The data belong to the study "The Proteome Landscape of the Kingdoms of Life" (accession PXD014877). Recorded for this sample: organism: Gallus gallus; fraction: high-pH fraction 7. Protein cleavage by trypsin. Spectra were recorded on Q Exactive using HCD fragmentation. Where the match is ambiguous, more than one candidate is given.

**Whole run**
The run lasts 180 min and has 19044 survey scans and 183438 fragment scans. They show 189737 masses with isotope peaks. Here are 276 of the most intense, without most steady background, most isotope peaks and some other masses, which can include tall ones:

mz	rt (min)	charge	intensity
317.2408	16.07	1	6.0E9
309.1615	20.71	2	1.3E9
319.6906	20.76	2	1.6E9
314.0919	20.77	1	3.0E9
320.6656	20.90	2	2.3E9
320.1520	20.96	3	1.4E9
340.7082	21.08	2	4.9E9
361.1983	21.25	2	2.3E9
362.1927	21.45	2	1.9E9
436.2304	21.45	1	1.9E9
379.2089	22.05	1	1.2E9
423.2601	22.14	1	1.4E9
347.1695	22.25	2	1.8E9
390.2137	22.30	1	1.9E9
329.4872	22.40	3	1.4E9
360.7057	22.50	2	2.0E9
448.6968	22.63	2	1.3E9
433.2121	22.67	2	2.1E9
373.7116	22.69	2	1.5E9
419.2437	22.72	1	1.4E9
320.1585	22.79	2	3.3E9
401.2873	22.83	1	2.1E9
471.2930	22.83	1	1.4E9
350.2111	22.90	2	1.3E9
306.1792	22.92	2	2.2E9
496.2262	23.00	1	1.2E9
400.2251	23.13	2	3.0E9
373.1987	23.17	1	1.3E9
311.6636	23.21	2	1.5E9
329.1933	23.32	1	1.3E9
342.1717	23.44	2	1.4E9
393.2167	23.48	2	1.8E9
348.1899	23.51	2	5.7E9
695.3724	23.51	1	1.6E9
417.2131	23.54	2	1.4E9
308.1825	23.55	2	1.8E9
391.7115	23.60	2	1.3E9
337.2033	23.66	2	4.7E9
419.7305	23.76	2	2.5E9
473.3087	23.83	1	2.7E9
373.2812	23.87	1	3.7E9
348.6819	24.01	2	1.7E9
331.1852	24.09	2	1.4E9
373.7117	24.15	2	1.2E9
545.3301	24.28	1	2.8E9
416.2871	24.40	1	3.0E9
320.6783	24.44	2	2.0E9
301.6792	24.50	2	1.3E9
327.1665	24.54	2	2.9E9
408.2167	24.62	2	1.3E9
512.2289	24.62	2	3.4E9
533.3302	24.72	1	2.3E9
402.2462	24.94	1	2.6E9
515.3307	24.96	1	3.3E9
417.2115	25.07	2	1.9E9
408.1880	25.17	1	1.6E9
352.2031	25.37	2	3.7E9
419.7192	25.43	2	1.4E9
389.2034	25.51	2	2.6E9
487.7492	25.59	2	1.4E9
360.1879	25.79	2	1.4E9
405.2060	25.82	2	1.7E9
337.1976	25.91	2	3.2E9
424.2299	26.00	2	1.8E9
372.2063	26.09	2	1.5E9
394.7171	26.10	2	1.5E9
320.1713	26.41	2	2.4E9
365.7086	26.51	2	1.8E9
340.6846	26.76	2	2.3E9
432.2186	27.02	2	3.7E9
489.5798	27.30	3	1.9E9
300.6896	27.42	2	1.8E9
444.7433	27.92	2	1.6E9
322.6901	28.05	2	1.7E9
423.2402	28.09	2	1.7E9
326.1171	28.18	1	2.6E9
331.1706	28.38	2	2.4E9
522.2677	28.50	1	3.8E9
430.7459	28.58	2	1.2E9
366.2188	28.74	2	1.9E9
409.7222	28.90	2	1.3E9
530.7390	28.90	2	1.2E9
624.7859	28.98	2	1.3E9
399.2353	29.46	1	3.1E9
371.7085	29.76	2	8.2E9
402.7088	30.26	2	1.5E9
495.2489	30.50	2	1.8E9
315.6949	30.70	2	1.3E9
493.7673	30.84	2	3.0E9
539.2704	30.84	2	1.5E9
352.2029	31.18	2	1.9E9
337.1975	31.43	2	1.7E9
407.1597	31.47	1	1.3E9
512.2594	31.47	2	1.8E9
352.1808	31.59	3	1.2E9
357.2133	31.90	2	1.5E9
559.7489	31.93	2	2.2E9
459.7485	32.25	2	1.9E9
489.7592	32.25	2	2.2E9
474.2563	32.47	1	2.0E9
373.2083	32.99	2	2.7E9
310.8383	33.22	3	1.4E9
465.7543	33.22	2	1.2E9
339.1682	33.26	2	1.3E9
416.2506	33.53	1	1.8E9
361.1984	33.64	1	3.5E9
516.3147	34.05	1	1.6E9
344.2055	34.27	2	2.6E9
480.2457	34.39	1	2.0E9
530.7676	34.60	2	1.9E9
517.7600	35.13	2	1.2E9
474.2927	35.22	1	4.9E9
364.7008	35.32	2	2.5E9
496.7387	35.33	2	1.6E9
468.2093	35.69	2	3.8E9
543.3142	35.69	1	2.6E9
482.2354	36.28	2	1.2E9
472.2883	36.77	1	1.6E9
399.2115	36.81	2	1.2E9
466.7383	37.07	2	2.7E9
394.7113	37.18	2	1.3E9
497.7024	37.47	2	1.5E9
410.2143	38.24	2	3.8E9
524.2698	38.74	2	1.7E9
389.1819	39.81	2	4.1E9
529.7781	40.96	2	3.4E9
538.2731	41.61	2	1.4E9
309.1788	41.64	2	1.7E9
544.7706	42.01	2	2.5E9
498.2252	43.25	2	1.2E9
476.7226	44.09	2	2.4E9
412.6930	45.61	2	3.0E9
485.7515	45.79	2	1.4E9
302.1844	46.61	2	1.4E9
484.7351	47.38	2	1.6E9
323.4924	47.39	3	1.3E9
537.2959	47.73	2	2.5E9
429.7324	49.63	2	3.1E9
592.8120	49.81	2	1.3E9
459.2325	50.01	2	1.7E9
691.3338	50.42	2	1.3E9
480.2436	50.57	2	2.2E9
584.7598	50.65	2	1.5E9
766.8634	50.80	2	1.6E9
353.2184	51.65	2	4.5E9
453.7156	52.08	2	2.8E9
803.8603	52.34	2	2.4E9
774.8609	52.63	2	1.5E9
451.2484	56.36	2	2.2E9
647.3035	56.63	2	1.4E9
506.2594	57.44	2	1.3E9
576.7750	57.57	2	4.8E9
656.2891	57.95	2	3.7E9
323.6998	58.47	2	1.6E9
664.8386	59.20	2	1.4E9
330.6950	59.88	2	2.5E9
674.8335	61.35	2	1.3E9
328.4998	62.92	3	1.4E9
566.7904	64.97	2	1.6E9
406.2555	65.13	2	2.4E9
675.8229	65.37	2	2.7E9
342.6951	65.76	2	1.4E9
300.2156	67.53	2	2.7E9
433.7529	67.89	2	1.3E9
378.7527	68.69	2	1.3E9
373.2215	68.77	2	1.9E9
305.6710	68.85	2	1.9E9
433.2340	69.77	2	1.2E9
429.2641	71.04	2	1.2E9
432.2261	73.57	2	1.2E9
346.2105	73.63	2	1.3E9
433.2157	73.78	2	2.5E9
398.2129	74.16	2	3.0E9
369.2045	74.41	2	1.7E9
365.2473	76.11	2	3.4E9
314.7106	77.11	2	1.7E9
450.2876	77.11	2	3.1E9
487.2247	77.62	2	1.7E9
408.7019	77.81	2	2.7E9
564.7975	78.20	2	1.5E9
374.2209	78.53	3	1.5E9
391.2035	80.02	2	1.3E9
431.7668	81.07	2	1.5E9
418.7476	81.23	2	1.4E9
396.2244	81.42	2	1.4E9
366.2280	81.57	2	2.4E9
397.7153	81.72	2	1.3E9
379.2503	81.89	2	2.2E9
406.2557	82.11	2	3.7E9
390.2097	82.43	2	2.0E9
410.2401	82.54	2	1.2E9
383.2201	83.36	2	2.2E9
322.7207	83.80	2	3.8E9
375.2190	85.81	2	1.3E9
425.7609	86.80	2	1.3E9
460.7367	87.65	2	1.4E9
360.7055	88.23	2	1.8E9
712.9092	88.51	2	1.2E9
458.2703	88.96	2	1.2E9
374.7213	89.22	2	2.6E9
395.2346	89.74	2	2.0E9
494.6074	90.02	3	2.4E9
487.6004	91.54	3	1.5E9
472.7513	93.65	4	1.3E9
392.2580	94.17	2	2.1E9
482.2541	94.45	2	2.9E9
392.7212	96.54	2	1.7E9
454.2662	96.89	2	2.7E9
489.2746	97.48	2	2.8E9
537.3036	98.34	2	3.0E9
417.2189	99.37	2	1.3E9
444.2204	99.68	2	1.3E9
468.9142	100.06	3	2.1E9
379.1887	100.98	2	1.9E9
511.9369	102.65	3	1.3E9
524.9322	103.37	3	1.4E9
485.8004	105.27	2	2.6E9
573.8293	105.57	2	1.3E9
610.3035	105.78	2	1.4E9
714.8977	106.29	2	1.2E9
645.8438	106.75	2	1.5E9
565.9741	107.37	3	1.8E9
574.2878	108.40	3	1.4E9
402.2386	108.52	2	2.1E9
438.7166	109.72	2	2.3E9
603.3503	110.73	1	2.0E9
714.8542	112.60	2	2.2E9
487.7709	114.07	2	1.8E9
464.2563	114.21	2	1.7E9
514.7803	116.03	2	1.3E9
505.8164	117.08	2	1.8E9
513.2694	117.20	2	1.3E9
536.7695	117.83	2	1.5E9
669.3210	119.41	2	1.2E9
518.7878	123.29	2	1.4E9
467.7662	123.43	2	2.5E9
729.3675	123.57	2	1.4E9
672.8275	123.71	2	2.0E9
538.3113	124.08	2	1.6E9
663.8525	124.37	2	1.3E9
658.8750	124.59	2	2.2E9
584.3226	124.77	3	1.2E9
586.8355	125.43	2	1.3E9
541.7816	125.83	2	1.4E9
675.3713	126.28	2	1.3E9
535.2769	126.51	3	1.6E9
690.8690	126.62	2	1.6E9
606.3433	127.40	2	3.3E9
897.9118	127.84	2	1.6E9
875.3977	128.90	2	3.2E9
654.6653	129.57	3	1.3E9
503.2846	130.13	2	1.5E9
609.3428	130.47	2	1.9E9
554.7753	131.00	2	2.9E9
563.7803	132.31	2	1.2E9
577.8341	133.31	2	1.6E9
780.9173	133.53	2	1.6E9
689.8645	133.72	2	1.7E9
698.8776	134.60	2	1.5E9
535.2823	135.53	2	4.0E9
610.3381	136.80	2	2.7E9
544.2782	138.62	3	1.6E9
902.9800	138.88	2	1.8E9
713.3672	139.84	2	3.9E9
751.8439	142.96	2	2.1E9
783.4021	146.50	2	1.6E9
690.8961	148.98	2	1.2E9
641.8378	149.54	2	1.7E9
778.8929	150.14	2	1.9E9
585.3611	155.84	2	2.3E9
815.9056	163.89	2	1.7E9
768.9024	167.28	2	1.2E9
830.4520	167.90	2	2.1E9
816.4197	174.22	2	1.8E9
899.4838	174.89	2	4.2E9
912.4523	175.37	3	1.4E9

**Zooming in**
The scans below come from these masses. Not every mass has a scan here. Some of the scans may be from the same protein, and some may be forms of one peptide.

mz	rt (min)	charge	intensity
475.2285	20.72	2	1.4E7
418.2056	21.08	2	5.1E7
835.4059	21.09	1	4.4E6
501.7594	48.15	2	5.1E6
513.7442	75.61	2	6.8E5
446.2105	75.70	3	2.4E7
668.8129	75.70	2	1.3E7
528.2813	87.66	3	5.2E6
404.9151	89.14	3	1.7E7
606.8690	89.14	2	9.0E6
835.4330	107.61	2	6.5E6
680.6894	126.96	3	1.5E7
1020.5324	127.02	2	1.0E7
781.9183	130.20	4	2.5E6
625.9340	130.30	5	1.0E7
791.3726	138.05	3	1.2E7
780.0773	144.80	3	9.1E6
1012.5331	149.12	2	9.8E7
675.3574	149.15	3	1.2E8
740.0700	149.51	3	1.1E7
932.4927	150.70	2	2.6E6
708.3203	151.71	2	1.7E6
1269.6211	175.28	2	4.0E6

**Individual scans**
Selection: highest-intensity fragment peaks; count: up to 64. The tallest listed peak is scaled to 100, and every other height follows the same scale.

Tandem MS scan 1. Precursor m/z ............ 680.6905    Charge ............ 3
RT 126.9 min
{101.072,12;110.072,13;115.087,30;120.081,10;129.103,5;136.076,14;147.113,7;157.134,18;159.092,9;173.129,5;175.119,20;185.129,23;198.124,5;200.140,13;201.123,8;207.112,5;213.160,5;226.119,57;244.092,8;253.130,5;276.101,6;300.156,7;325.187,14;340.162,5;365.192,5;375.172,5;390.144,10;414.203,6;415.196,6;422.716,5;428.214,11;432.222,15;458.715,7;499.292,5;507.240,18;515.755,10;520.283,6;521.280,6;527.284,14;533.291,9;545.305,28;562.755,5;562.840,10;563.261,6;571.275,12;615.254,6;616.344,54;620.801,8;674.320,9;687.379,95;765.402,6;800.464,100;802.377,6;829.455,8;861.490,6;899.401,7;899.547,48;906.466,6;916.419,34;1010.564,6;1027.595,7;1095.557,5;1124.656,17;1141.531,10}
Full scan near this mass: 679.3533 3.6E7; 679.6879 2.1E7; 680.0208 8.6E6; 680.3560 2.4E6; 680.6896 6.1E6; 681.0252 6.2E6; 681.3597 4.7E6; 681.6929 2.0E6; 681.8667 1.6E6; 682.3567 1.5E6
Peaks accounted for:
y1	175.119
y3	432.222
y4	545.305
y5	616.344
y6	687.379
y7	800.464
y9	1027.595
b2	185.129
b3	300.156
b4	428.214
b5	527.284
b6	674.320
b7	802.377
b8	916.419
b10	1141.531
y3-NH3	415.196
y9-NH3	1010.564
b8-NH3	899.401
a2	157.134
a5	499.292
int PQ-CO	198.124
int VL	213.160
int PQ	226.119
int DQ	244.092
int M(ox)Q	276.101
int PQV	325.187
int QNP	340.162
int QVM(ox)	375.172
int M(ox)QN	390.144
immonium Q	101.072
Top hit: LADQVM(ox)QNPQVLAALQER
Estimated confidence: confident
Source protein: Nucleosome assembly protein 1 like 4 (NAP1L4, A0A8V0ZQR9)

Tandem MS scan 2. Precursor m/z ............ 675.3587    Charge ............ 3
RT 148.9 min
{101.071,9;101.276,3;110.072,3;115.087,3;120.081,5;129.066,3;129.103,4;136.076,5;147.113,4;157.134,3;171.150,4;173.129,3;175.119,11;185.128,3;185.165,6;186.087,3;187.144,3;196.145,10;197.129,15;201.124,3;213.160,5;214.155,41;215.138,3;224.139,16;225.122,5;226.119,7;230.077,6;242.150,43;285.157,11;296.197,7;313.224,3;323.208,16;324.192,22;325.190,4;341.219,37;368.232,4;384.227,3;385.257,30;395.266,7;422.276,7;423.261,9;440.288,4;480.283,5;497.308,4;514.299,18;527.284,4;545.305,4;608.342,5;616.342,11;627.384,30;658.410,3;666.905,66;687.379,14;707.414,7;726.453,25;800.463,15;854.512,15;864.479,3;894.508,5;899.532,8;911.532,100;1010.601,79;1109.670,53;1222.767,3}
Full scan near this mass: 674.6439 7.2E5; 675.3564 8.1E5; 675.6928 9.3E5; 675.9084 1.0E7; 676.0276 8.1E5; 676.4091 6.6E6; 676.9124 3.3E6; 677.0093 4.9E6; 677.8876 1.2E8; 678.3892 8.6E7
Against scan 1, the neutral mass is about 16.00 Da lighter. The peaks in common include scan 1's b2, b5, y1, y4, y5, y6 and y7.
Peaks accounted for:
y1	175.119
y4	545.305
y5	616.342
y6	687.379
y7	800.463
y8	899.532
y9^2+	514.299
b2	185.128
b5	527.284
a2	157.134
immonium Q	101.071
Top hit: LADQVMQNPQVLAALQER
Estimated confidence: probable
Source protein: Nucleosome assembly protein 1 like 4 (NAP1L4, A0A8V0ZQR9)

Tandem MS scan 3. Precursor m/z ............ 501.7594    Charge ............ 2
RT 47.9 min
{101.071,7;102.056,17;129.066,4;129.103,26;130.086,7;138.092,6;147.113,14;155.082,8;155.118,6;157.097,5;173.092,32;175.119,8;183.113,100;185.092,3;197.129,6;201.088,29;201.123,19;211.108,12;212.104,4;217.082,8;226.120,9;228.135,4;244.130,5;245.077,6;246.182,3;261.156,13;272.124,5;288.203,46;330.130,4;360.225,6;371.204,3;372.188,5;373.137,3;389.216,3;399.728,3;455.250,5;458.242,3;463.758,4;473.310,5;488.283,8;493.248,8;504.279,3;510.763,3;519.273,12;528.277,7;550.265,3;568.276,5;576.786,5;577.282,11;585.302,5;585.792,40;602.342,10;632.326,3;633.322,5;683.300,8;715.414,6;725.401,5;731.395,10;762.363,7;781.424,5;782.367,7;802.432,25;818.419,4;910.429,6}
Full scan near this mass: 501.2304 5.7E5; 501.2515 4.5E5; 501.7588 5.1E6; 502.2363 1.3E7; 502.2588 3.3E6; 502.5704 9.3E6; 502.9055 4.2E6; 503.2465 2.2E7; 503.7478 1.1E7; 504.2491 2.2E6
Peaks accounted for:
y1	147.113
y2	246.182
y3	360.225
y4	473.310
y6	731.395
y7	802.432
b2	201.088
b3	272.124
y1-H2O	129.103
y1-NH3	130.086
a2	173.092
a3	244.130
precursor-NH3^2+	493.248
int EAE	330.130
immonium E	102.056
Top hit: AEAEEINVK
Estimated confidence: probable
Source protein: Nucleosome assembly protein 1 like 4 (NAP1L4, A0A8V0ZQR9)

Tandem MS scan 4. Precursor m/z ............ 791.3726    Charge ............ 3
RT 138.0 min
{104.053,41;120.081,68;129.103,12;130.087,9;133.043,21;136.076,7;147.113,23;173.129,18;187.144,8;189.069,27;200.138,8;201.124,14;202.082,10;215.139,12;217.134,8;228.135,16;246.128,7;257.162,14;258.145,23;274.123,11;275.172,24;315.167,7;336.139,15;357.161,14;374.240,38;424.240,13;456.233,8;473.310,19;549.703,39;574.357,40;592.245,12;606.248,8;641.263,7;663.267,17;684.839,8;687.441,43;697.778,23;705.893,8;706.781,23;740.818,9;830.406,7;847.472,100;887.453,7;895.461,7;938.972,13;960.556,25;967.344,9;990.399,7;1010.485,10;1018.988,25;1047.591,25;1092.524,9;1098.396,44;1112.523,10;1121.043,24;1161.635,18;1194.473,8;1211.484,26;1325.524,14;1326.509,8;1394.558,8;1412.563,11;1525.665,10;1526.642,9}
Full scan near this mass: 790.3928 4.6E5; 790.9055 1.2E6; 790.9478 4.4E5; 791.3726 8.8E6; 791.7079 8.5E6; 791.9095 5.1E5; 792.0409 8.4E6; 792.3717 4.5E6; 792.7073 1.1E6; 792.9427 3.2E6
Peaks accounted for:
y1	147.113
y2	275.172
y3	374.240
y4	473.310
y5	574.357
y6	687.441
y7	847.472
y7^2+	424.240
y8	960.556
y9	1047.591
y10	1161.635
y15^2+	895.461
y16^2+	938.972
y17^2+	1018.988
y18^2+	1092.524
y19^2+	1121.043
b2	189.069
b3	336.139
b9	1098.396
b9^2+	549.703
b10	1211.484
b10^2+	606.248
b11	1325.524
b11^2+	663.267
b12	1412.563
b12^2+	706.781
b13	1525.665
y1-H2O	129.103
y1-NH3	130.087
y2-H2O	257.162
y2-NH3	258.145
y17-NH3^2+	1010.485
y19-NH3^2+	1112.523
b10-NH3	1194.473
b12-H2O	1394.558
b12-H2O^2+	697.778
int SL-CO	173.129
int LT-CO	187.144
int IN-CO	200.138
int SL	201.124
int NS	202.082
int LT	215.139
int IN	228.135
int LC(cam)-CO	246.128
int LC(cam)	274.123
int INS	315.167
immonium M	104.053
immonium F	120.081
immonium C(cam)	133.043
Top hit: MGFC(cam)SDREDINSLC(cam)LTVVQK
Estimated confidence: confident
Source protein: Hydroxymethylglutaryl-CoA synthase, cytoplasmic (HMGCS1, P23228)

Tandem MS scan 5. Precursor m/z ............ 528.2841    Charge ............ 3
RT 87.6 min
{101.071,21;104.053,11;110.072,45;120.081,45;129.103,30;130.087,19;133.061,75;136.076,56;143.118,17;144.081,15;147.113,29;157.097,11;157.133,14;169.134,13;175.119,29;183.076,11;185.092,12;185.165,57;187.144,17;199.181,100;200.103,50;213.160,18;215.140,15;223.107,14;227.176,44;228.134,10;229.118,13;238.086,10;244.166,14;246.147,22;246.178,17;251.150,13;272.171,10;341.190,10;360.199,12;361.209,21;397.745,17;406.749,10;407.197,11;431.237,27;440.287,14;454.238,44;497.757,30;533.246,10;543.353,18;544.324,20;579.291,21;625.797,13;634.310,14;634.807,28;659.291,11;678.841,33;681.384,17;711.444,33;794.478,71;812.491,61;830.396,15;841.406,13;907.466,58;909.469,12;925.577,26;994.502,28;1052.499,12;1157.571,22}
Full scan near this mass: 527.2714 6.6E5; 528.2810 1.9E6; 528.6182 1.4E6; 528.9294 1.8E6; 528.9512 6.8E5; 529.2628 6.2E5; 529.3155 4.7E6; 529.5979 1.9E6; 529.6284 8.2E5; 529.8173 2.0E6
Peaks accounted for:
y1	175.119
y3	360.199
y4	431.237
y5	544.324
y6	681.384
y6^2+	341.190
y8	907.466
y8^2+	454.238
y9	994.502
y9^2+	497.757
y10	1157.571
y10^2+	579.291
y12^2+	678.841
b2	227.176
y11-H2O^2+	634.310
y11-NH3^2+	634.807
a2	199.181
immonium Q	101.071
immonium H	110.072
immonium Y	136.076
Top hit: LLAQYSPEHLAGQR
Estimated confidence: confident
Source protein: Hydroxymethylglutaryl-CoA synthase, cytoplasmic (HMGCS1, P23228)

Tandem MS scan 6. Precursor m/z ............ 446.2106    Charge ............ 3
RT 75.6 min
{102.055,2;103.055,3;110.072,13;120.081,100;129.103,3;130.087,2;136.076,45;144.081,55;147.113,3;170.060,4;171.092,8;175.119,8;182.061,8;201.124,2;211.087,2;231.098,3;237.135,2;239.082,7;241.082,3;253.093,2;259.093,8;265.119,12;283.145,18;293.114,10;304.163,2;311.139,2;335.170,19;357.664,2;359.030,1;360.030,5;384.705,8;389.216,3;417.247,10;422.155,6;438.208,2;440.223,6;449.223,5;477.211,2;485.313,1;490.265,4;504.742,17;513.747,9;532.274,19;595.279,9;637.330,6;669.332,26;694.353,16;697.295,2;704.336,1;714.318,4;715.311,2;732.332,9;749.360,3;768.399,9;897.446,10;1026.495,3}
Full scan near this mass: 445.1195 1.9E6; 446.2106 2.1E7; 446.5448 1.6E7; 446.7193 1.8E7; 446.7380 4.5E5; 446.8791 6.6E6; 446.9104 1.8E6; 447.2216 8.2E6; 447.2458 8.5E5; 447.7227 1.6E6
Peaks accounted for:
y1	175.119
y2	304.163
y3	417.247
y4	532.274
y5	669.332
y5^2+	335.170
y6	768.399
y6^2+	384.705
y7	897.446
y7^2+	449.223
y8	1026.495
y8^2+	513.747
y9^2+	595.279
b2	311.139
y7-H2O^2+	440.223
y8-H2O^2+	504.742
a2	283.145
int EE-CO	231.098
int VH	237.135
int EE-H2O	241.082
int HD	253.093
int EE	259.093
int YE-CO	265.119
int YE	293.114
int YEE	422.155
immonium E	102.055
immonium H	110.072
immonium F	120.081
immonium Y	136.076
Top hit: FYEEVHDLER
Estimated confidence: confident
Source protein: Nucleosome assembly protein 1 like 4 (NAP1L4, A0A8V0ZQR9) (or a close relative)

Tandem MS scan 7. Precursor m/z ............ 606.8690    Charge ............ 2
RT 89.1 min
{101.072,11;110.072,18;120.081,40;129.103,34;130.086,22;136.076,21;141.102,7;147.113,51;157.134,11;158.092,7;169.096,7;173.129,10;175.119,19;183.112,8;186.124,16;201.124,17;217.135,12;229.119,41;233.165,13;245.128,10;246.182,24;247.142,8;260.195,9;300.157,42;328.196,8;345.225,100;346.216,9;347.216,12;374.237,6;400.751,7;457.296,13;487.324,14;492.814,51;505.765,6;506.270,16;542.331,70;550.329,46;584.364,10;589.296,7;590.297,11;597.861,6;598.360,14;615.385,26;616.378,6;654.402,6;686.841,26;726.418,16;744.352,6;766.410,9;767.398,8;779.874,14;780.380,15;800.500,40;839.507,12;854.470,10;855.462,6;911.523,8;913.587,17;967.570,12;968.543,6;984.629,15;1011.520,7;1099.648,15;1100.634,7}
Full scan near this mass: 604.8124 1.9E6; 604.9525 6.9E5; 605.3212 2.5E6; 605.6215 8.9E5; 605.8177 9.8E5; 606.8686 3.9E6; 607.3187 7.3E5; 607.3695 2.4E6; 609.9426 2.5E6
Peaks accounted for:
y1	147.113
y2	246.182
y3	374.237
y4	487.324
y5	615.385
y6	800.500
y6^2+	400.751
y7	913.587
y7^2+	457.296
y8	984.629
y8^2+	492.814
y9	1099.648
y9^2+	550.329
b2	229.119
b3	300.157
b5	598.360
b6	726.418
b7	839.507
b8	967.570
y1-H2O	129.103
y1-NH3	130.086
a2	201.124
precursor-H2O^2+	597.861
immonium Q	101.072
Top hit: IDALK(cam)QLQVK
Estimated confidence: probable
Source protein: Nucleosome assembly protein 1 like 4 (NAP1L4, A0A8V0ZQR9)

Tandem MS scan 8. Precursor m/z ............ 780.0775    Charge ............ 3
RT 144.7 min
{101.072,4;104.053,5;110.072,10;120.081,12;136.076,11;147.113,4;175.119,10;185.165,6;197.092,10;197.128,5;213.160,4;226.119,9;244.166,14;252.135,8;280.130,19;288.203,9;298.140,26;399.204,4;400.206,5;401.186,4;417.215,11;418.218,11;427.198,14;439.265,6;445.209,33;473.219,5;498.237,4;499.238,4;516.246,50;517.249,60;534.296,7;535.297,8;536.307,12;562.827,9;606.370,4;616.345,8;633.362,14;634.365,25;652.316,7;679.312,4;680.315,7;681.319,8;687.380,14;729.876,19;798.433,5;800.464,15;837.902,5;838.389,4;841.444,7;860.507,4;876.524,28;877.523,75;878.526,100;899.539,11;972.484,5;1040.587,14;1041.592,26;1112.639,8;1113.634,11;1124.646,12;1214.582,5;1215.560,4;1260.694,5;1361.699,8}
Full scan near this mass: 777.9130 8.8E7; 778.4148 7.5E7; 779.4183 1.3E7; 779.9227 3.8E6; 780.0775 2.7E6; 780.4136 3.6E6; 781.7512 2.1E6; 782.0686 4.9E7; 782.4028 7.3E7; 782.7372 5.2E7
Peaks accounted for:
y1	175.119
y5	616.345
y6	687.380
y7	800.464
y8	899.539
y10	1124.646
y10^2+	562.827
b7	841.444
b8	972.484
b10	1214.582
b2-NH3	298.140
immonium Q	101.072
immonium M	104.053
Top hit: EK(cam)LADQVMQNPQVLAALQER
Estimated confidence: unlikely
Alternative assignments: (cam)-EKLADQVMQNPQVLAALQER (unlikely)
Localization is not certain.
Source protein: Nucleosome assembly protein 1 like 4 (NAP1L4, A0A8V0ZQR9), if the peptide is right

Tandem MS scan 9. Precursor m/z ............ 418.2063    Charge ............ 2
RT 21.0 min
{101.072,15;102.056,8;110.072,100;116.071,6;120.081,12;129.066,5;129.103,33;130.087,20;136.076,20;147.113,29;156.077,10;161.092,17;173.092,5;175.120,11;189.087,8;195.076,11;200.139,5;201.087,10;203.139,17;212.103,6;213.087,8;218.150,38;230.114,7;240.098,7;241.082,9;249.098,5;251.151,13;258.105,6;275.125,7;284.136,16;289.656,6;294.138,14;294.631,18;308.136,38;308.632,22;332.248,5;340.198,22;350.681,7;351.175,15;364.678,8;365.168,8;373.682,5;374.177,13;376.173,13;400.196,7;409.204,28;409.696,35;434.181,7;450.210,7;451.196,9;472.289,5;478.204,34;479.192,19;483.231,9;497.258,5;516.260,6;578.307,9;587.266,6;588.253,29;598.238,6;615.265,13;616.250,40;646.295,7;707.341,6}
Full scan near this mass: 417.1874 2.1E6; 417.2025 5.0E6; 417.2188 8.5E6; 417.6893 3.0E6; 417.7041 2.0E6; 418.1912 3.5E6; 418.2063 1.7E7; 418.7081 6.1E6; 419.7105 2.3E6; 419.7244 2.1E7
Peaks accounted for:
y2	203.139
y3	340.198
y5	578.307
y5^2+	289.656
y6	707.341
b2	258.105
b6^2+	373.682
b2-H2O	240.098
b2-NH3	241.082
b4-H2O	478.204
b4-NH3	479.192
b5-H2O	615.265
b5-NH3	616.250
b5-H2O^2+	308.136
b6-H2O^2+	364.678
b6-NH3^2+	365.168
a1	101.072
a2	230.114
precursor-H2O^2+	409.204
precursor-NH3^2+	409.696
int HL	251.151
int HH	275.125
int THH	376.173
immonium E	102.056
immonium H	110.072
Top hit: QETHHLA
Estimated confidence: probable
Source protein: Hydroxymethylglutaryl-CoA synthase, cytoplasmic (HMGCS1, P23228)

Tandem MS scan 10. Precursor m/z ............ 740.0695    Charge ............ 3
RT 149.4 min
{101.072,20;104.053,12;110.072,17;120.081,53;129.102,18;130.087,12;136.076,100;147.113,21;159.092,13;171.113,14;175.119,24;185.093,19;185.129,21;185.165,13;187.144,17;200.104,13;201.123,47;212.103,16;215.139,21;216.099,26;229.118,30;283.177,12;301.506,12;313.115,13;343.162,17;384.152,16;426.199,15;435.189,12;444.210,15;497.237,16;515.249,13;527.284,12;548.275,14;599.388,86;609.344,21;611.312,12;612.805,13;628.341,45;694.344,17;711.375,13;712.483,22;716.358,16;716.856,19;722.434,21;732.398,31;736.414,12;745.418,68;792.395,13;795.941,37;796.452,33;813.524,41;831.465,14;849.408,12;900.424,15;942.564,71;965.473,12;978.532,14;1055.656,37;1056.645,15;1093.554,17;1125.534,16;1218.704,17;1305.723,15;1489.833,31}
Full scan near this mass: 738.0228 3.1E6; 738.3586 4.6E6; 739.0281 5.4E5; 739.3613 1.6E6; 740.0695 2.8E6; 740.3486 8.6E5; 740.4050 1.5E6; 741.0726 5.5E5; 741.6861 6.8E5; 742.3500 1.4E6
Peaks accounted for:
y1	147.113
y5	599.388
y6	712.483
y7	813.524
y8	942.564
y9	1055.656
y10	1218.704
y13	1489.833
y13^2+	745.418
y14^2+	795.941
b2	229.118
b3	343.162
b4	444.210
b5	515.249
b6	628.341
y1-H2O	129.102
y1-NH3	130.087
y13-H2O^2+	736.414
b4-H2O	426.199
b5-H2O	497.237
b6-NH3	611.312
b7-H2O	711.375
a2	201.123
int AV	171.113
int PS	185.093
int AL	185.129
int LT-CO	187.144
int LT	215.139
int NT	216.099
int PK(cam)	283.177
int PSSY	435.189
int PSSYI	548.275
immonium Y	136.076
Top hit: LDNTALTPSSYIETLPK(cam)AVK
Estimated confidence: likely
Source protein: Nucleosome assembly protein 1 like 4 (NAP1L4, A0A8V0ZQR9), if the peptide is right

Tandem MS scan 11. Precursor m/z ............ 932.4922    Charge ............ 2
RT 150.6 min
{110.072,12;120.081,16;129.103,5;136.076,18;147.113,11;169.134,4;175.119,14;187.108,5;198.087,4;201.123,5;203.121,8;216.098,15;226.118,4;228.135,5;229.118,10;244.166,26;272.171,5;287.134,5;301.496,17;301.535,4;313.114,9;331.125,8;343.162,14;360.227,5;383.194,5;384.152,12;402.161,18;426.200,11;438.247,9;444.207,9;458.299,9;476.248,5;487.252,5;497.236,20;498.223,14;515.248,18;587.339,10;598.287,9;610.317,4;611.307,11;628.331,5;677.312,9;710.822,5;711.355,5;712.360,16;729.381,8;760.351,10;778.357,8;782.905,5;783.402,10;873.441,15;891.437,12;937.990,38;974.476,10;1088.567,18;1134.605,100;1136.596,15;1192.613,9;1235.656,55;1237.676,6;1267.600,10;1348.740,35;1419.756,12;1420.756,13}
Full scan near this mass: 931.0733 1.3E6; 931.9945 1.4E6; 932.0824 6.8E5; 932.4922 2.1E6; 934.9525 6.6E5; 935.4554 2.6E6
Peaks accounted for:
y1	147.113
y2	244.166
y4	458.299
y5	587.339
y10	1134.605
y11	1235.656
y12	1348.740
b2	229.118
b3	343.162
b4	444.207
b5	515.248
b6	628.331
b7	729.381
y1-H2O	129.103
b4-H2O	426.200
b5-H2O	497.236
b5-NH3	498.223
b6-H2O	610.317
b6-NH3	611.307
b7-NH3	712.360
a2	201.123
a5	487.252
int NT-H2O	198.087
int NT	216.098
int NTA	287.134
int DNT-H2O	313.114
int DNT	331.125
int DNTA	402.161
int PSSYIE	677.312
immonium Y	136.076
Top hit: LDNTALTPSSYIETLPK at M+1
Estimated confidence: confident
Source protein: Nucleosome assembly protein 1 like 4 (NAP1L4, A0A8V0ZQR9)

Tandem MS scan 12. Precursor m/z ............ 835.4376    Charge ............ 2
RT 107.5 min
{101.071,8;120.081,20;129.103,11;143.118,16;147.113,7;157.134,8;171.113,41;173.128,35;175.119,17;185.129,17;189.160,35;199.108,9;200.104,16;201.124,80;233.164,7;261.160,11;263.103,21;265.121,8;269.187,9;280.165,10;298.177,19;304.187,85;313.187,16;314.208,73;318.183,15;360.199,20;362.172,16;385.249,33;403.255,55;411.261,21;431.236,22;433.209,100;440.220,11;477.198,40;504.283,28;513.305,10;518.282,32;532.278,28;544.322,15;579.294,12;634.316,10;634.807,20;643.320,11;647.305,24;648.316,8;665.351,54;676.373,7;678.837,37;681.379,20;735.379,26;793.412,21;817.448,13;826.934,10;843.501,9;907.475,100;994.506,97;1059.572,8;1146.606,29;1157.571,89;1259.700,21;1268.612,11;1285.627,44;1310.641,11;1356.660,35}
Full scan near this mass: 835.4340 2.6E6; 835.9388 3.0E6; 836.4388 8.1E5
Relative to scan 5, the neutral mass is about 87.03 Da heavier. The peaks in common include that scan's y4, y5, y6, y8, y9, y10, y10^2+ and y12^2+. Moved by the same mass: scan 5's b2 to 314.208 (b3 here).
Peaks accounted for:
y1	175.119
y3	360.199
y4	431.236
y5	544.322
y6	681.379
y8	907.475
y9	994.506
y10	1157.571
y10^2+	579.294
y11	1285.627
y11^2+	643.320
y12	1356.660
y12^2+	678.837
y13^2+	735.379
b2	201.124
b3	314.208
b4	385.249
b5	513.305
b6	676.373
y11-NH3	1268.612
y11-H2O^2+	634.316
y11-NH3^2+	634.807
a2	173.128
int LA-CO	157.134
int LA	185.129
int AQ	200.104
int LAQ	313.187
int YSPE	477.198
immonium Q	101.071
Top hit: SLLAQYSPEHLAGQR
Estimated confidence: confident
Source protein: Hydroxymethylglutaryl-CoA synthase, cytoplasmic (HMGCS1, P23228)

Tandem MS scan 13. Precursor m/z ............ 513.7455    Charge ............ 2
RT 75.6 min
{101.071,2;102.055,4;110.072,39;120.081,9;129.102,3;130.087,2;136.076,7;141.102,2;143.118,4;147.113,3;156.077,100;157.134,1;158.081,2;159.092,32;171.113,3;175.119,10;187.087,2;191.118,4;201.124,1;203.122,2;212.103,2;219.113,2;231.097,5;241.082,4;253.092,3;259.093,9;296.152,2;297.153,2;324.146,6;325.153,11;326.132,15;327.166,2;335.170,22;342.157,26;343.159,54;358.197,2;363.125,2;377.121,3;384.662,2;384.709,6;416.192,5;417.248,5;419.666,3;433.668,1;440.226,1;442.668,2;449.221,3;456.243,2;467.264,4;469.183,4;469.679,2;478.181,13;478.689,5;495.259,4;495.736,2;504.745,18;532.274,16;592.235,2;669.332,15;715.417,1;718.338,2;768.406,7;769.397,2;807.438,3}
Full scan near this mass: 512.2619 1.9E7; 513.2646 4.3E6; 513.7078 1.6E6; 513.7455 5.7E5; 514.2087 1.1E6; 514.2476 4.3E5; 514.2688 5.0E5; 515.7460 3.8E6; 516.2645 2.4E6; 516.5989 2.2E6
Relative to scan 6, the neutral mass is about 310.13 Da lighter. Shared peaks include that scan's y1, y3, y4, y5, y5^2+, y6 and y7^2+.
Peaks accounted for:
y1	175.119
y3	417.248
y4	532.274
y5	669.332
y5^2+	335.170
y6	768.406
y7^2+	449.221
b2	259.093
b2-H2O	241.082
b5-H2O	592.235
a1	102.055
a2	231.097
precursor-H2O^2+	504.745
immonium H	110.072
Top hit: EEVHDLER
Estimated confidence: confident
Source protein: Nucleosome assembly protein 1 like 4 (NAP1L4, A0A8V0ZQR9) (or a close relative)

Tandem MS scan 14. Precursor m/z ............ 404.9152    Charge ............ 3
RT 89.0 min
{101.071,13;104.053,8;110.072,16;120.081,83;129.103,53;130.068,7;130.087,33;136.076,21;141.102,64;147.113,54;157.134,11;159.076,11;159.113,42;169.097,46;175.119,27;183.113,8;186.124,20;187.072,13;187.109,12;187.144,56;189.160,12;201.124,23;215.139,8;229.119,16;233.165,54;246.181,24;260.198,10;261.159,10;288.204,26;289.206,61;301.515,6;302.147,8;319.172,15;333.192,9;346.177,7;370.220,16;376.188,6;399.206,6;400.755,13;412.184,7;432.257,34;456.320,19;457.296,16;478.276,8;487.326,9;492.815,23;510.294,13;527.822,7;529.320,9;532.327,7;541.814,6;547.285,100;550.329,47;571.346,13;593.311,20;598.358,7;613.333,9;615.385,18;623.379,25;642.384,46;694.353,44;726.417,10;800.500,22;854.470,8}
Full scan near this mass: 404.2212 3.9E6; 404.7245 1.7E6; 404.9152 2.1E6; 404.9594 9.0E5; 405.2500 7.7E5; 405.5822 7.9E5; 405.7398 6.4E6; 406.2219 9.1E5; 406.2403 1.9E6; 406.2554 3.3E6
The same neutral mass as scan 7, at another charge and at about the same time. The peaks in common include scan 7's y2, y4, y5, y6, y6^2+, y7^2+, y8^2+ and y9^2+.
Peaks accounted for:
y1	147.113
y2	246.181
y4	487.326
y5	615.385
y6	800.500
y6^2+	400.755
y7^2+	457.296
y8^2+	492.815
y9^2+	550.329
b2	229.119
b5	598.358
b6	726.417
y1-H2O	129.103
y1-NH3	130.087
y9-NH3^2+	541.814
a2	201.124
immonium Q	101.071
Top hit: IDALK(cam)QLQVK
Estimated confidence: probable
Source protein: Nucleosome assembly protein 1 like 4 (NAP1L4, A0A8V0ZQR9)

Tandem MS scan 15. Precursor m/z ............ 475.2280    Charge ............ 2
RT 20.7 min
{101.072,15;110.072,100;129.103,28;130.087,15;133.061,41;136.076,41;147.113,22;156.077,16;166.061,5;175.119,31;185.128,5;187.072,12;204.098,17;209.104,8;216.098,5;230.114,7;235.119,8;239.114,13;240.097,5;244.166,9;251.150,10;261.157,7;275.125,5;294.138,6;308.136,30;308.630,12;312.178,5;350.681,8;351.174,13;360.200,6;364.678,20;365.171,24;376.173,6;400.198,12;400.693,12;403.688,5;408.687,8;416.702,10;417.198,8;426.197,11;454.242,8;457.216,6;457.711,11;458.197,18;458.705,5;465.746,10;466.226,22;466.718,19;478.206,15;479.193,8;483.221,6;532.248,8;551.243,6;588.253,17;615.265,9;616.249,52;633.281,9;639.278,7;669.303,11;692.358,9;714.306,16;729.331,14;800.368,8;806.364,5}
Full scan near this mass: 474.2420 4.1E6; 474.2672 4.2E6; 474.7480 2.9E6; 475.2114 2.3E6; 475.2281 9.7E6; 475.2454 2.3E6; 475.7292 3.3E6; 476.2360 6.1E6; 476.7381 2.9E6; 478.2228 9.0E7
Peaks accounted for:
y1	133.061
y2	204.098
y4	454.242
b5	633.281
y2-NH3	187.072
b2-H2O	240.097
b4-H2O	478.206
b4-NH3	479.193
b5-H2O	615.265
b5-NH3	616.249
b5-H2O^2+	308.136
b5-NH3^2+	308.630
b6-NH3	729.331
b6-H2O^2+	364.678
b6-NH3^2+	365.171
b7-NH3	800.368
b7-H2O^2+	400.198
b7-NH3^2+	400.693
a1	101.072
a2	230.114
precursor-H2O^2+	466.226
precursor-NH3^2+	466.718
int LA	185.128
int TH	239.114
int HL	251.150
int HH	275.125
int THH	376.173
immonium H	110.072
Top hit: QETHHLAN
Estimated confidence: confident
Source protein: Hydroxymethylglutaryl-CoA synthase, cytoplasmic (HMGCS1, P23228)

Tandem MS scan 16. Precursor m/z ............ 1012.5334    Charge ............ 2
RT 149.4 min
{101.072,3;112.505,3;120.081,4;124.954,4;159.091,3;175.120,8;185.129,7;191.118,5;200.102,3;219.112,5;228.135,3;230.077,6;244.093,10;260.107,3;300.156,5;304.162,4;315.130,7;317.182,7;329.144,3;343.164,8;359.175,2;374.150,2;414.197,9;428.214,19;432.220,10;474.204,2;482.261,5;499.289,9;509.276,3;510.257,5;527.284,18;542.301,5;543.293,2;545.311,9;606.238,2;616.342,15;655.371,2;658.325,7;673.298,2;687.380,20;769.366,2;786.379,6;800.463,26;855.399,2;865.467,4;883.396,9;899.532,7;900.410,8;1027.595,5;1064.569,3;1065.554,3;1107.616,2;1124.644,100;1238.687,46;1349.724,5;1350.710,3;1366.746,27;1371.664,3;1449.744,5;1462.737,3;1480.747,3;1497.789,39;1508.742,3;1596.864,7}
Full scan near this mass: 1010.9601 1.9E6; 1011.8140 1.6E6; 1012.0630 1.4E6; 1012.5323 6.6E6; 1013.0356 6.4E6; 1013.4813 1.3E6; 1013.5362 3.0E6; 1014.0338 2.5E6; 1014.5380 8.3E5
Same neutral mass as scan 2, at another charge. Shared peaks include that scan's b2, b5, y1, y5, y6, y7 and y8.
Peaks accounted for:
y1	175.120
y2	304.162
y3	432.220
y5	616.342
y6	687.380
y7	800.463
y8	899.532
y9	1027.595
y10	1124.644
y11	1238.687
y12	1366.746
y13	1497.789
y14	1596.864
b2	185.129
b3	300.156
b4	428.214
b5	527.284
b6	658.325
b7	786.379
y10-NH3	1107.616
y12-NH3	1349.724
b5-H2O	509.276
b5-NH3	510.257
b8-NH3	883.396
b14-NH3	1462.737
a5	499.289
int QV	228.135
int DQ	244.093
int MQ	260.107
int ADQ	315.130
int DQV	343.164
int QVM	359.175
int MQN	374.150
int ADQV	414.197
int DQVM	474.204
immonium Q	101.072
Top hit: LADQVMQNPQVLAALQER
Estimated confidence: confident
Source protein: Nucleosome assembly protein 1 like 4 (NAP1L4, A0A8V0ZQR9)

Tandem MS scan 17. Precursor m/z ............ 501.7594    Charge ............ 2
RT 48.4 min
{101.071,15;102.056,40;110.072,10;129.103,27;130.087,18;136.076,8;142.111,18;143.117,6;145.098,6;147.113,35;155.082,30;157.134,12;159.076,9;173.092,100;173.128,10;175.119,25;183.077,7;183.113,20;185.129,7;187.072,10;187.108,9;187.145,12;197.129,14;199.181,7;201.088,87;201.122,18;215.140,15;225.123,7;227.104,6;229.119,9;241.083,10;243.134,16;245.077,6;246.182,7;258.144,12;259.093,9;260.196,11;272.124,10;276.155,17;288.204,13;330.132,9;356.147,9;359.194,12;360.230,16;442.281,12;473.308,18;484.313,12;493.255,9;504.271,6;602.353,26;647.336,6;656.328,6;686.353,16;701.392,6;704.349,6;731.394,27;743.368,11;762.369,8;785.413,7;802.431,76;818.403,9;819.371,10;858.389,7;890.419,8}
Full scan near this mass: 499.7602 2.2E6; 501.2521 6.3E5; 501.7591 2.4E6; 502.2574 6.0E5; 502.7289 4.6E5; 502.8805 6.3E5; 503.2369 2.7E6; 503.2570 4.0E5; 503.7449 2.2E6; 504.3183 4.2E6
Same precursor as scan 3. The peaks in common include that scan's b2, b3, y1, y2, y4, y6 and y7.
Peaks accounted for:
y1	147.113
y2	246.182
y4	473.308
y5	602.353
y6	731.394
y7	802.431
b2	201.088
b3	272.124
y1-H2O	129.103
y1-NH3	130.087
y7-NH3	785.413
b2-H2O	183.077
a2	173.092
int EI-CO	215.140
int EI-H2O	225.123
int EE-H2O	241.083
int EI	243.134
int EE	259.093
int EAE	330.132
immonium E	102.056
Top hit: AEAEEINVK
Estimated confidence: confident
Source protein: Nucleosome assembly protein 1 like 4 (NAP1L4, A0A8V0ZQR9)

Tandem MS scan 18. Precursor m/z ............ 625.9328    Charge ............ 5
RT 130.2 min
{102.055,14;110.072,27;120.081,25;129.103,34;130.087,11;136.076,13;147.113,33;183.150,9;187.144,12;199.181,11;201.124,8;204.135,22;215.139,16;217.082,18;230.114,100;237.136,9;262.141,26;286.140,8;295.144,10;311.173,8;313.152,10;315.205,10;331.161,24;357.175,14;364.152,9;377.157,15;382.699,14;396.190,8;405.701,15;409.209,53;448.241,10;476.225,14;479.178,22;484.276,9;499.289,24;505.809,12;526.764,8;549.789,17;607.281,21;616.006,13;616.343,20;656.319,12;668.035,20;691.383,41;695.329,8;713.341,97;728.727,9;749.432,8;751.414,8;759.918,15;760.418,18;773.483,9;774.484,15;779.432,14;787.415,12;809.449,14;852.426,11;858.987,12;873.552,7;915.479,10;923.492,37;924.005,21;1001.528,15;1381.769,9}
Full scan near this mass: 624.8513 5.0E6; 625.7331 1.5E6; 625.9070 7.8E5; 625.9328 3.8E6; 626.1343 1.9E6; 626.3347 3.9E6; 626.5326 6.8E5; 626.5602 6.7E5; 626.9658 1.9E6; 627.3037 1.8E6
Peaks accounted for:
y1	147.113
y3	315.205
y5	499.289
y7	749.432
y13	1381.769
y13^2+	691.383
y14^2+	759.918
y15^2+	809.449
y16^2+	858.987
y17^3+	616.006
y19^3+	668.035
b4	484.276
b6	656.319
b7	713.341
b7^2+	357.175
b8^2+	405.701
b9	923.492
b10^2+	526.764
y1-H2O	129.103
y1-NH3	130.087
y2-NH3	201.124
b2-NH3	237.136
b5-H2O^2+	262.141
b7-H2O	695.329
int GVE	286.140
immonium E	102.055
immonium H	110.072
y17^3+ isotope	616.343
y14^2+ isotope	760.418
Top hit: RPVMGDGPLEAGVEVVHPGIVHEHIPSPAK at M+1
Estimated confidence: confident
Source protein: Hydroxymethylglutaryl-CoA synthase, cytoplasmic (HMGCS1, P23228)

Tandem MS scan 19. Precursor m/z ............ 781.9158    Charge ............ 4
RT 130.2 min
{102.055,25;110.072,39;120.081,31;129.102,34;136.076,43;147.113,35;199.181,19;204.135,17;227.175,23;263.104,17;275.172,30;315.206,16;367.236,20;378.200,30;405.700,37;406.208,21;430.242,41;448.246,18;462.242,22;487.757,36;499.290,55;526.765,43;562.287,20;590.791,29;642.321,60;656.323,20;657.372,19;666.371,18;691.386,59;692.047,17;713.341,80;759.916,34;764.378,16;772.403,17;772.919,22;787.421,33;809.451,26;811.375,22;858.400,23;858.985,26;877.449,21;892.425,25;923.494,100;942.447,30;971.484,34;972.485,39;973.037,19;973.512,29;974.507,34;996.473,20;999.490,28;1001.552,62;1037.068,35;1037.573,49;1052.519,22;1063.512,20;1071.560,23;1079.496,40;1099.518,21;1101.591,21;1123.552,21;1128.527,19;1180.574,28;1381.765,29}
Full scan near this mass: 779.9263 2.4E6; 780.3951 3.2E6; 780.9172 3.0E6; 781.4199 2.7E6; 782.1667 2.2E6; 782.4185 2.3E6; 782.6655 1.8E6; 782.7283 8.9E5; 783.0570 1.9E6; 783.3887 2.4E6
Peaks accounted for:
y1	147.113
y3	315.206
y5	499.290
y13	1381.765
y13^2+	691.386
y14^2+	759.916
y15^2+	809.451
y16^2+	858.985
y18^2+	973.037
y19^2+	1001.552
y20^2+	1037.068
y21^2+	1101.591
b6	656.323
b7	713.341
b8^2+	405.700
b9	923.494
b9^2+	462.242
b10	1052.519
b10^2+	526.765
b11	1123.552
b11^2+	562.287
b12	1180.574
b12^2+	590.791
y1-H2O	129.102
int PGIV	367.236
immonium E	102.055
immonium H	110.072
y20^2+ isotope	1037.573
Top hit: RPVMGDGPLEAGVEVVHPGIVHEHIPSPAK
Estimated confidence: probable
Source protein: Hydroxymethylglutaryl-CoA synthase, cytoplasmic (HMGCS1, P23228)
Probably co-isolated: LYTLVLTDPDAPSR, charge 2, m/z 780.92; its peaks: y4 430.242, y6 642.321, y8 858.400, y9 971.484

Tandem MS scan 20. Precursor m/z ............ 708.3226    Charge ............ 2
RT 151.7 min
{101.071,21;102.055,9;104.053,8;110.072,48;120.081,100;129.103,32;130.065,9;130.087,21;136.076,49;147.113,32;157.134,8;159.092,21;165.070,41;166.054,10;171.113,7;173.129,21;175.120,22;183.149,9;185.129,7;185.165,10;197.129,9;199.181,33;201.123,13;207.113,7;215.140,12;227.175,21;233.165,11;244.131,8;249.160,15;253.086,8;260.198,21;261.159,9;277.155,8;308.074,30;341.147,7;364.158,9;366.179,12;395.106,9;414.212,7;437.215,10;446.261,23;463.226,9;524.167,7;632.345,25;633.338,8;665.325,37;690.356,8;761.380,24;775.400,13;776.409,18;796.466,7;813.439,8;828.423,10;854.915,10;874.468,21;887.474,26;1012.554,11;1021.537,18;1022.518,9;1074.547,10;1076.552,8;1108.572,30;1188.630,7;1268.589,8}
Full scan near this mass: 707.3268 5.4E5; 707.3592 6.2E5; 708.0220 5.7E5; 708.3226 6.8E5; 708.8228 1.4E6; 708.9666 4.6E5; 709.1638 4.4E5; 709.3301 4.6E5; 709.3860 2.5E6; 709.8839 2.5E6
Peaks accounted for:
y1	147.113
y2	260.198
y4	446.261
y5	632.345
y6	761.380
y7	874.468
y8	1021.537
y9	1108.572
y10	1268.589
b2	308.074
b3	395.106
y1-H2O	129.103
y1-NH3	130.087
b4-H2O	524.167
immonium E	102.055
immonium M	104.053
immonium F	120.081
immonium W	159.092
Top hit: M(ox)C(cam)SFLEWGELK
Estimated confidence: confident
Source protein: Adaptor related protein complex 1 subunit sigma 1 (LOC107050649, A0A8V0XB31)

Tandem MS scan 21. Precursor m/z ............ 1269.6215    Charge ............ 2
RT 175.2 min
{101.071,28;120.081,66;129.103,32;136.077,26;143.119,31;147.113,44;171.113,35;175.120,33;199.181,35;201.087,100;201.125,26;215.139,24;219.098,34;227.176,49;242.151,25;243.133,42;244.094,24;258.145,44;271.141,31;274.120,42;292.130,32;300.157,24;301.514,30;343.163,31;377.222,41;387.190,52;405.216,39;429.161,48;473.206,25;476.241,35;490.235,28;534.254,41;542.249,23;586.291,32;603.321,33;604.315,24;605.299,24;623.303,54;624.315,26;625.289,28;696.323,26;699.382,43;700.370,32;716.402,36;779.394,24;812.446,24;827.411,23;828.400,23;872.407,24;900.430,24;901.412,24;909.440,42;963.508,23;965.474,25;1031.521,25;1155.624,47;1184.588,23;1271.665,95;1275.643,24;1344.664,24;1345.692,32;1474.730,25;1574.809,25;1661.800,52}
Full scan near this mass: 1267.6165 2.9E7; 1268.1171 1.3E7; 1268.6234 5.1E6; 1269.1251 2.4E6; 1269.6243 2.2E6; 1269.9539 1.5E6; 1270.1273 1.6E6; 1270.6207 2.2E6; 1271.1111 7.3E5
Peaks accounted for:
y2	219.098
y5	476.241
y6	623.303
y8	779.394
b2	227.176
b6	716.402
b9	1031.521
b12	1344.664
y2-H2O	201.087
y6-H2O	605.299
b6-NH3	699.382
b7-NH3	812.446
a2	199.181
int SGL	258.145
int NGV	271.141
int FSG-H2O	274.120
int FSG	292.130
int GLE	300.157
int LND	343.163
int SGLE	387.190
int FSGL	405.216
immonium Q	101.071
immonium F	120.081
Top hit: LLLNDFLSDQNAETANGVFSGLEA
Estimated confidence: probable
Source protein: Hydroxymethylglutaryl-CoA synthase, cytoplasmic (HMGCS1, P23228)

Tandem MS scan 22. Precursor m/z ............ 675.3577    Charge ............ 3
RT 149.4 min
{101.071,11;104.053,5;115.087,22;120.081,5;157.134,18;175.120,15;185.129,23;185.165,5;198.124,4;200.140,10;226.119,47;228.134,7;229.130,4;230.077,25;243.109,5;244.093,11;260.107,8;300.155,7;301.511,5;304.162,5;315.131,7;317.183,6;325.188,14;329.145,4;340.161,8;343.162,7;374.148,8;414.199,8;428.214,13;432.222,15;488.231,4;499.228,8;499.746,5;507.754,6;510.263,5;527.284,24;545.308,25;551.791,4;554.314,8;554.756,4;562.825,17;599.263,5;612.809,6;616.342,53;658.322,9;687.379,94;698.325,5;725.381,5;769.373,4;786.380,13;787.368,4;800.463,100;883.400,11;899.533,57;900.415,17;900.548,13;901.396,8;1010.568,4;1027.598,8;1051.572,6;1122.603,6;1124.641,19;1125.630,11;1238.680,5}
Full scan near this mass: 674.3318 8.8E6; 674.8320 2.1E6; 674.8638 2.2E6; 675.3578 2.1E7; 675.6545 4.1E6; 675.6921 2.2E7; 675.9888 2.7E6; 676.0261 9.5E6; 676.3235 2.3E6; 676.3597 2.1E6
The same neutral mass as scan 16, in a different charge state and at about the same time. Shared peaks include that scan's y3, y5, y6, y7, y8, y9, y10 and y11.
Peaks accounted for:
y1	175.120
y2	304.162
y3	432.222
y4	545.308
y5	616.342
y6	687.379
y7	800.463
y8	899.533
y9	1027.598
y10	1124.641
y10^2+	562.825
y11	1238.680
b2	185.129
b3	300.155
b4	428.214
b5	527.284
b6	658.322
b7	786.380
b8	900.415
y9-NH3	1010.568
y10-NH3^2+	554.314
b5-NH3	510.263
b8-NH3	883.400
a2	157.134
int PQ-CO	198.124
int QV-CO	200.140
int PQ	226.119
int QV	228.134
int QN	243.109
int DQ	244.093
int MQ	260.107
int ADQ	315.131
int PQV	325.188
int QNP	340.161
int DQV	343.162
int MQN	374.148
int ADQV	414.199
immonium Q	101.071
immonium M	104.053
Top hit: LADQVMQNPQVLAALQER
Estimated confidence: confident
Source protein: Nucleosome assembly protein 1 like 4 (NAP1L4, A0A8V0ZQR9)

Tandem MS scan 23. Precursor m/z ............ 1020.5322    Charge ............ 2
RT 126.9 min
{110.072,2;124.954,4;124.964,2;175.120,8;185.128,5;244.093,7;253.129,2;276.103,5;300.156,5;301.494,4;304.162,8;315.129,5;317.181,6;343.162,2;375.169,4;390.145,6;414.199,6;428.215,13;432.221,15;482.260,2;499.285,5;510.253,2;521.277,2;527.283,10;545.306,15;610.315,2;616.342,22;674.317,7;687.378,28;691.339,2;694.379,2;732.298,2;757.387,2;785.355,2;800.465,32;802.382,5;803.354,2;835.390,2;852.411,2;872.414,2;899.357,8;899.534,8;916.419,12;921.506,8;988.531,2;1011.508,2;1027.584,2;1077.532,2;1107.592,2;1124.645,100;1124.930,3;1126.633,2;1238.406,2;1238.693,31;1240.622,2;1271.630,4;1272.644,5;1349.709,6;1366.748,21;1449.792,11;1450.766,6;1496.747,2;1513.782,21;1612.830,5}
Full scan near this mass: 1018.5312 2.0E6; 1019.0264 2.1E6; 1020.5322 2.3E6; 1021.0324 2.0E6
Same neutral mass as scan 1, in a different charge state and at about the same time. The peaks in common include that scan's b8, y1, y3, y4, y5, y6, y7 and y9.
Peaks accounted for:
y1	175.120
y2	304.162
y3	432.221
y4	545.306
y5	616.342
y6	687.378
y7	800.465
y8	899.534
y9	1027.584
y10	1124.645
y11	1238.693
y12	1366.748
y13	1513.782
y13^2+	757.387
b2	185.128
b3	300.156
b4	428.215
b5	527.283
b6	674.317
b7	802.382
b8	916.419
y12-NH3	1349.709
y13-CH4SO	1449.792
y13-NH3	1496.747
b5-NH3	510.253
b7-NH3	785.355
b10-CH4SO	1077.532
a5	499.285
precursor-CH4SO^2+	988.531
int DQ	244.093
int M(ox)Q	276.103
int ADQ	315.129
int DQV	343.162
int QVM(ox)	375.169
int M(ox)QN	390.145
int ADQV	414.199
Top hit: LADQVM(ox)QNPQVLAALQER
Estimated confidence: confident
Source protein: Nucleosome assembly protein 1 like 4 (NAP1L4, A0A8V0ZQR9)

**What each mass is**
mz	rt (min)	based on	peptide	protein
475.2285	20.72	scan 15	QETHHLAN	HMGCS1
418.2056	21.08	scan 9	QETHHLA	HMGCS1
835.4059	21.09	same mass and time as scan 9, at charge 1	QETHHLA	HMGCS1
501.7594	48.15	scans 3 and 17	AEAEEINVK	NAP1L4
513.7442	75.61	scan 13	EEVHDLER	NAP1L4 (or a close relative)
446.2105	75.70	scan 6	FYEEVHDLER	NAP1L4 (or a close relative)
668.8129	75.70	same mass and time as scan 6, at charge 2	FYEEVHDLER	NAP1L4 (or a close relative)
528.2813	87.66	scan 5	LLAQYSPEHLAGQR	HMGCS1
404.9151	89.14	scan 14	IDALK(cam)QLQVK	NAP1L4
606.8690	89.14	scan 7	IDALK(cam)QLQVK	NAP1L4
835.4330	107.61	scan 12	SLLAQYSPEHLAGQR	HMGCS1
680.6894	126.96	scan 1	LADQVM(ox)QNPQVLAALQER	NAP1L4
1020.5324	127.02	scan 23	LADQVM(ox)QNPQVLAALQER	NAP1L4
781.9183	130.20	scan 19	RPVMGDGPLEAGVEVVHPGIVHEHIPSPAK	HMGCS1
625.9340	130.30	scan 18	RPVMGDGPLEAGVEVVHPGIVHEHIPSPAK at M+1	HMGCS1
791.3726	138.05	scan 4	MGFC(cam)SDREDINSLC(cam)LTVVQK	HMGCS1
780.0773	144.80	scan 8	EK(cam)LADQVMQNPQVLAALQER (only a guess)	NAP1L4, if the peptide is right
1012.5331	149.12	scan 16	LADQVMQNPQVLAALQER	NAP1L4
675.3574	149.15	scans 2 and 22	LADQVMQNPQVLAALQER	NAP1L4
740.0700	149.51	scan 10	LDNTALTPSSYIETLPK(cam)AVK (uncertain)	NAP1L4, if the peptide is right
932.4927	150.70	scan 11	LDNTALTPSSYIETLPK at M+1	NAP1L4
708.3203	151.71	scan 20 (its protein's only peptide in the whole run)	M(ox)C(cam)SFLEWGELK	Adaptor related protein complex 1 subunit sigma 1 (A0A8V0XB31) (rests on one peptide)
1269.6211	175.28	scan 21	LLLNDFLSDQNAETANGVFSGLEA	HMGCS1

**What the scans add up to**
- Scans 1, 2, 3, 6, 7, 11, 13, 14, 16, 17, 22 and 23: 6 peptides of Nucleosome assembly protein 1 like 4 (NAP1L4, A0A8V0ZQR9). These scans cover residues 78-112, 118-127, 135-144 and 198-206 of its 424 residues. 2 of the peptides could also come from a close relative. Scans 8 and 10 may belong here too.
- Scans 4, 5, 9, 12, 15, 18, 19 and 21: 7 peptides of Hydroxymethylglutaryl-CoA synthase, cytoplasmic (HMGCS1, P23228). These scans cover residues 56-75, 278-301, 356-370, 432-439 and 470-499 of its 522 residues.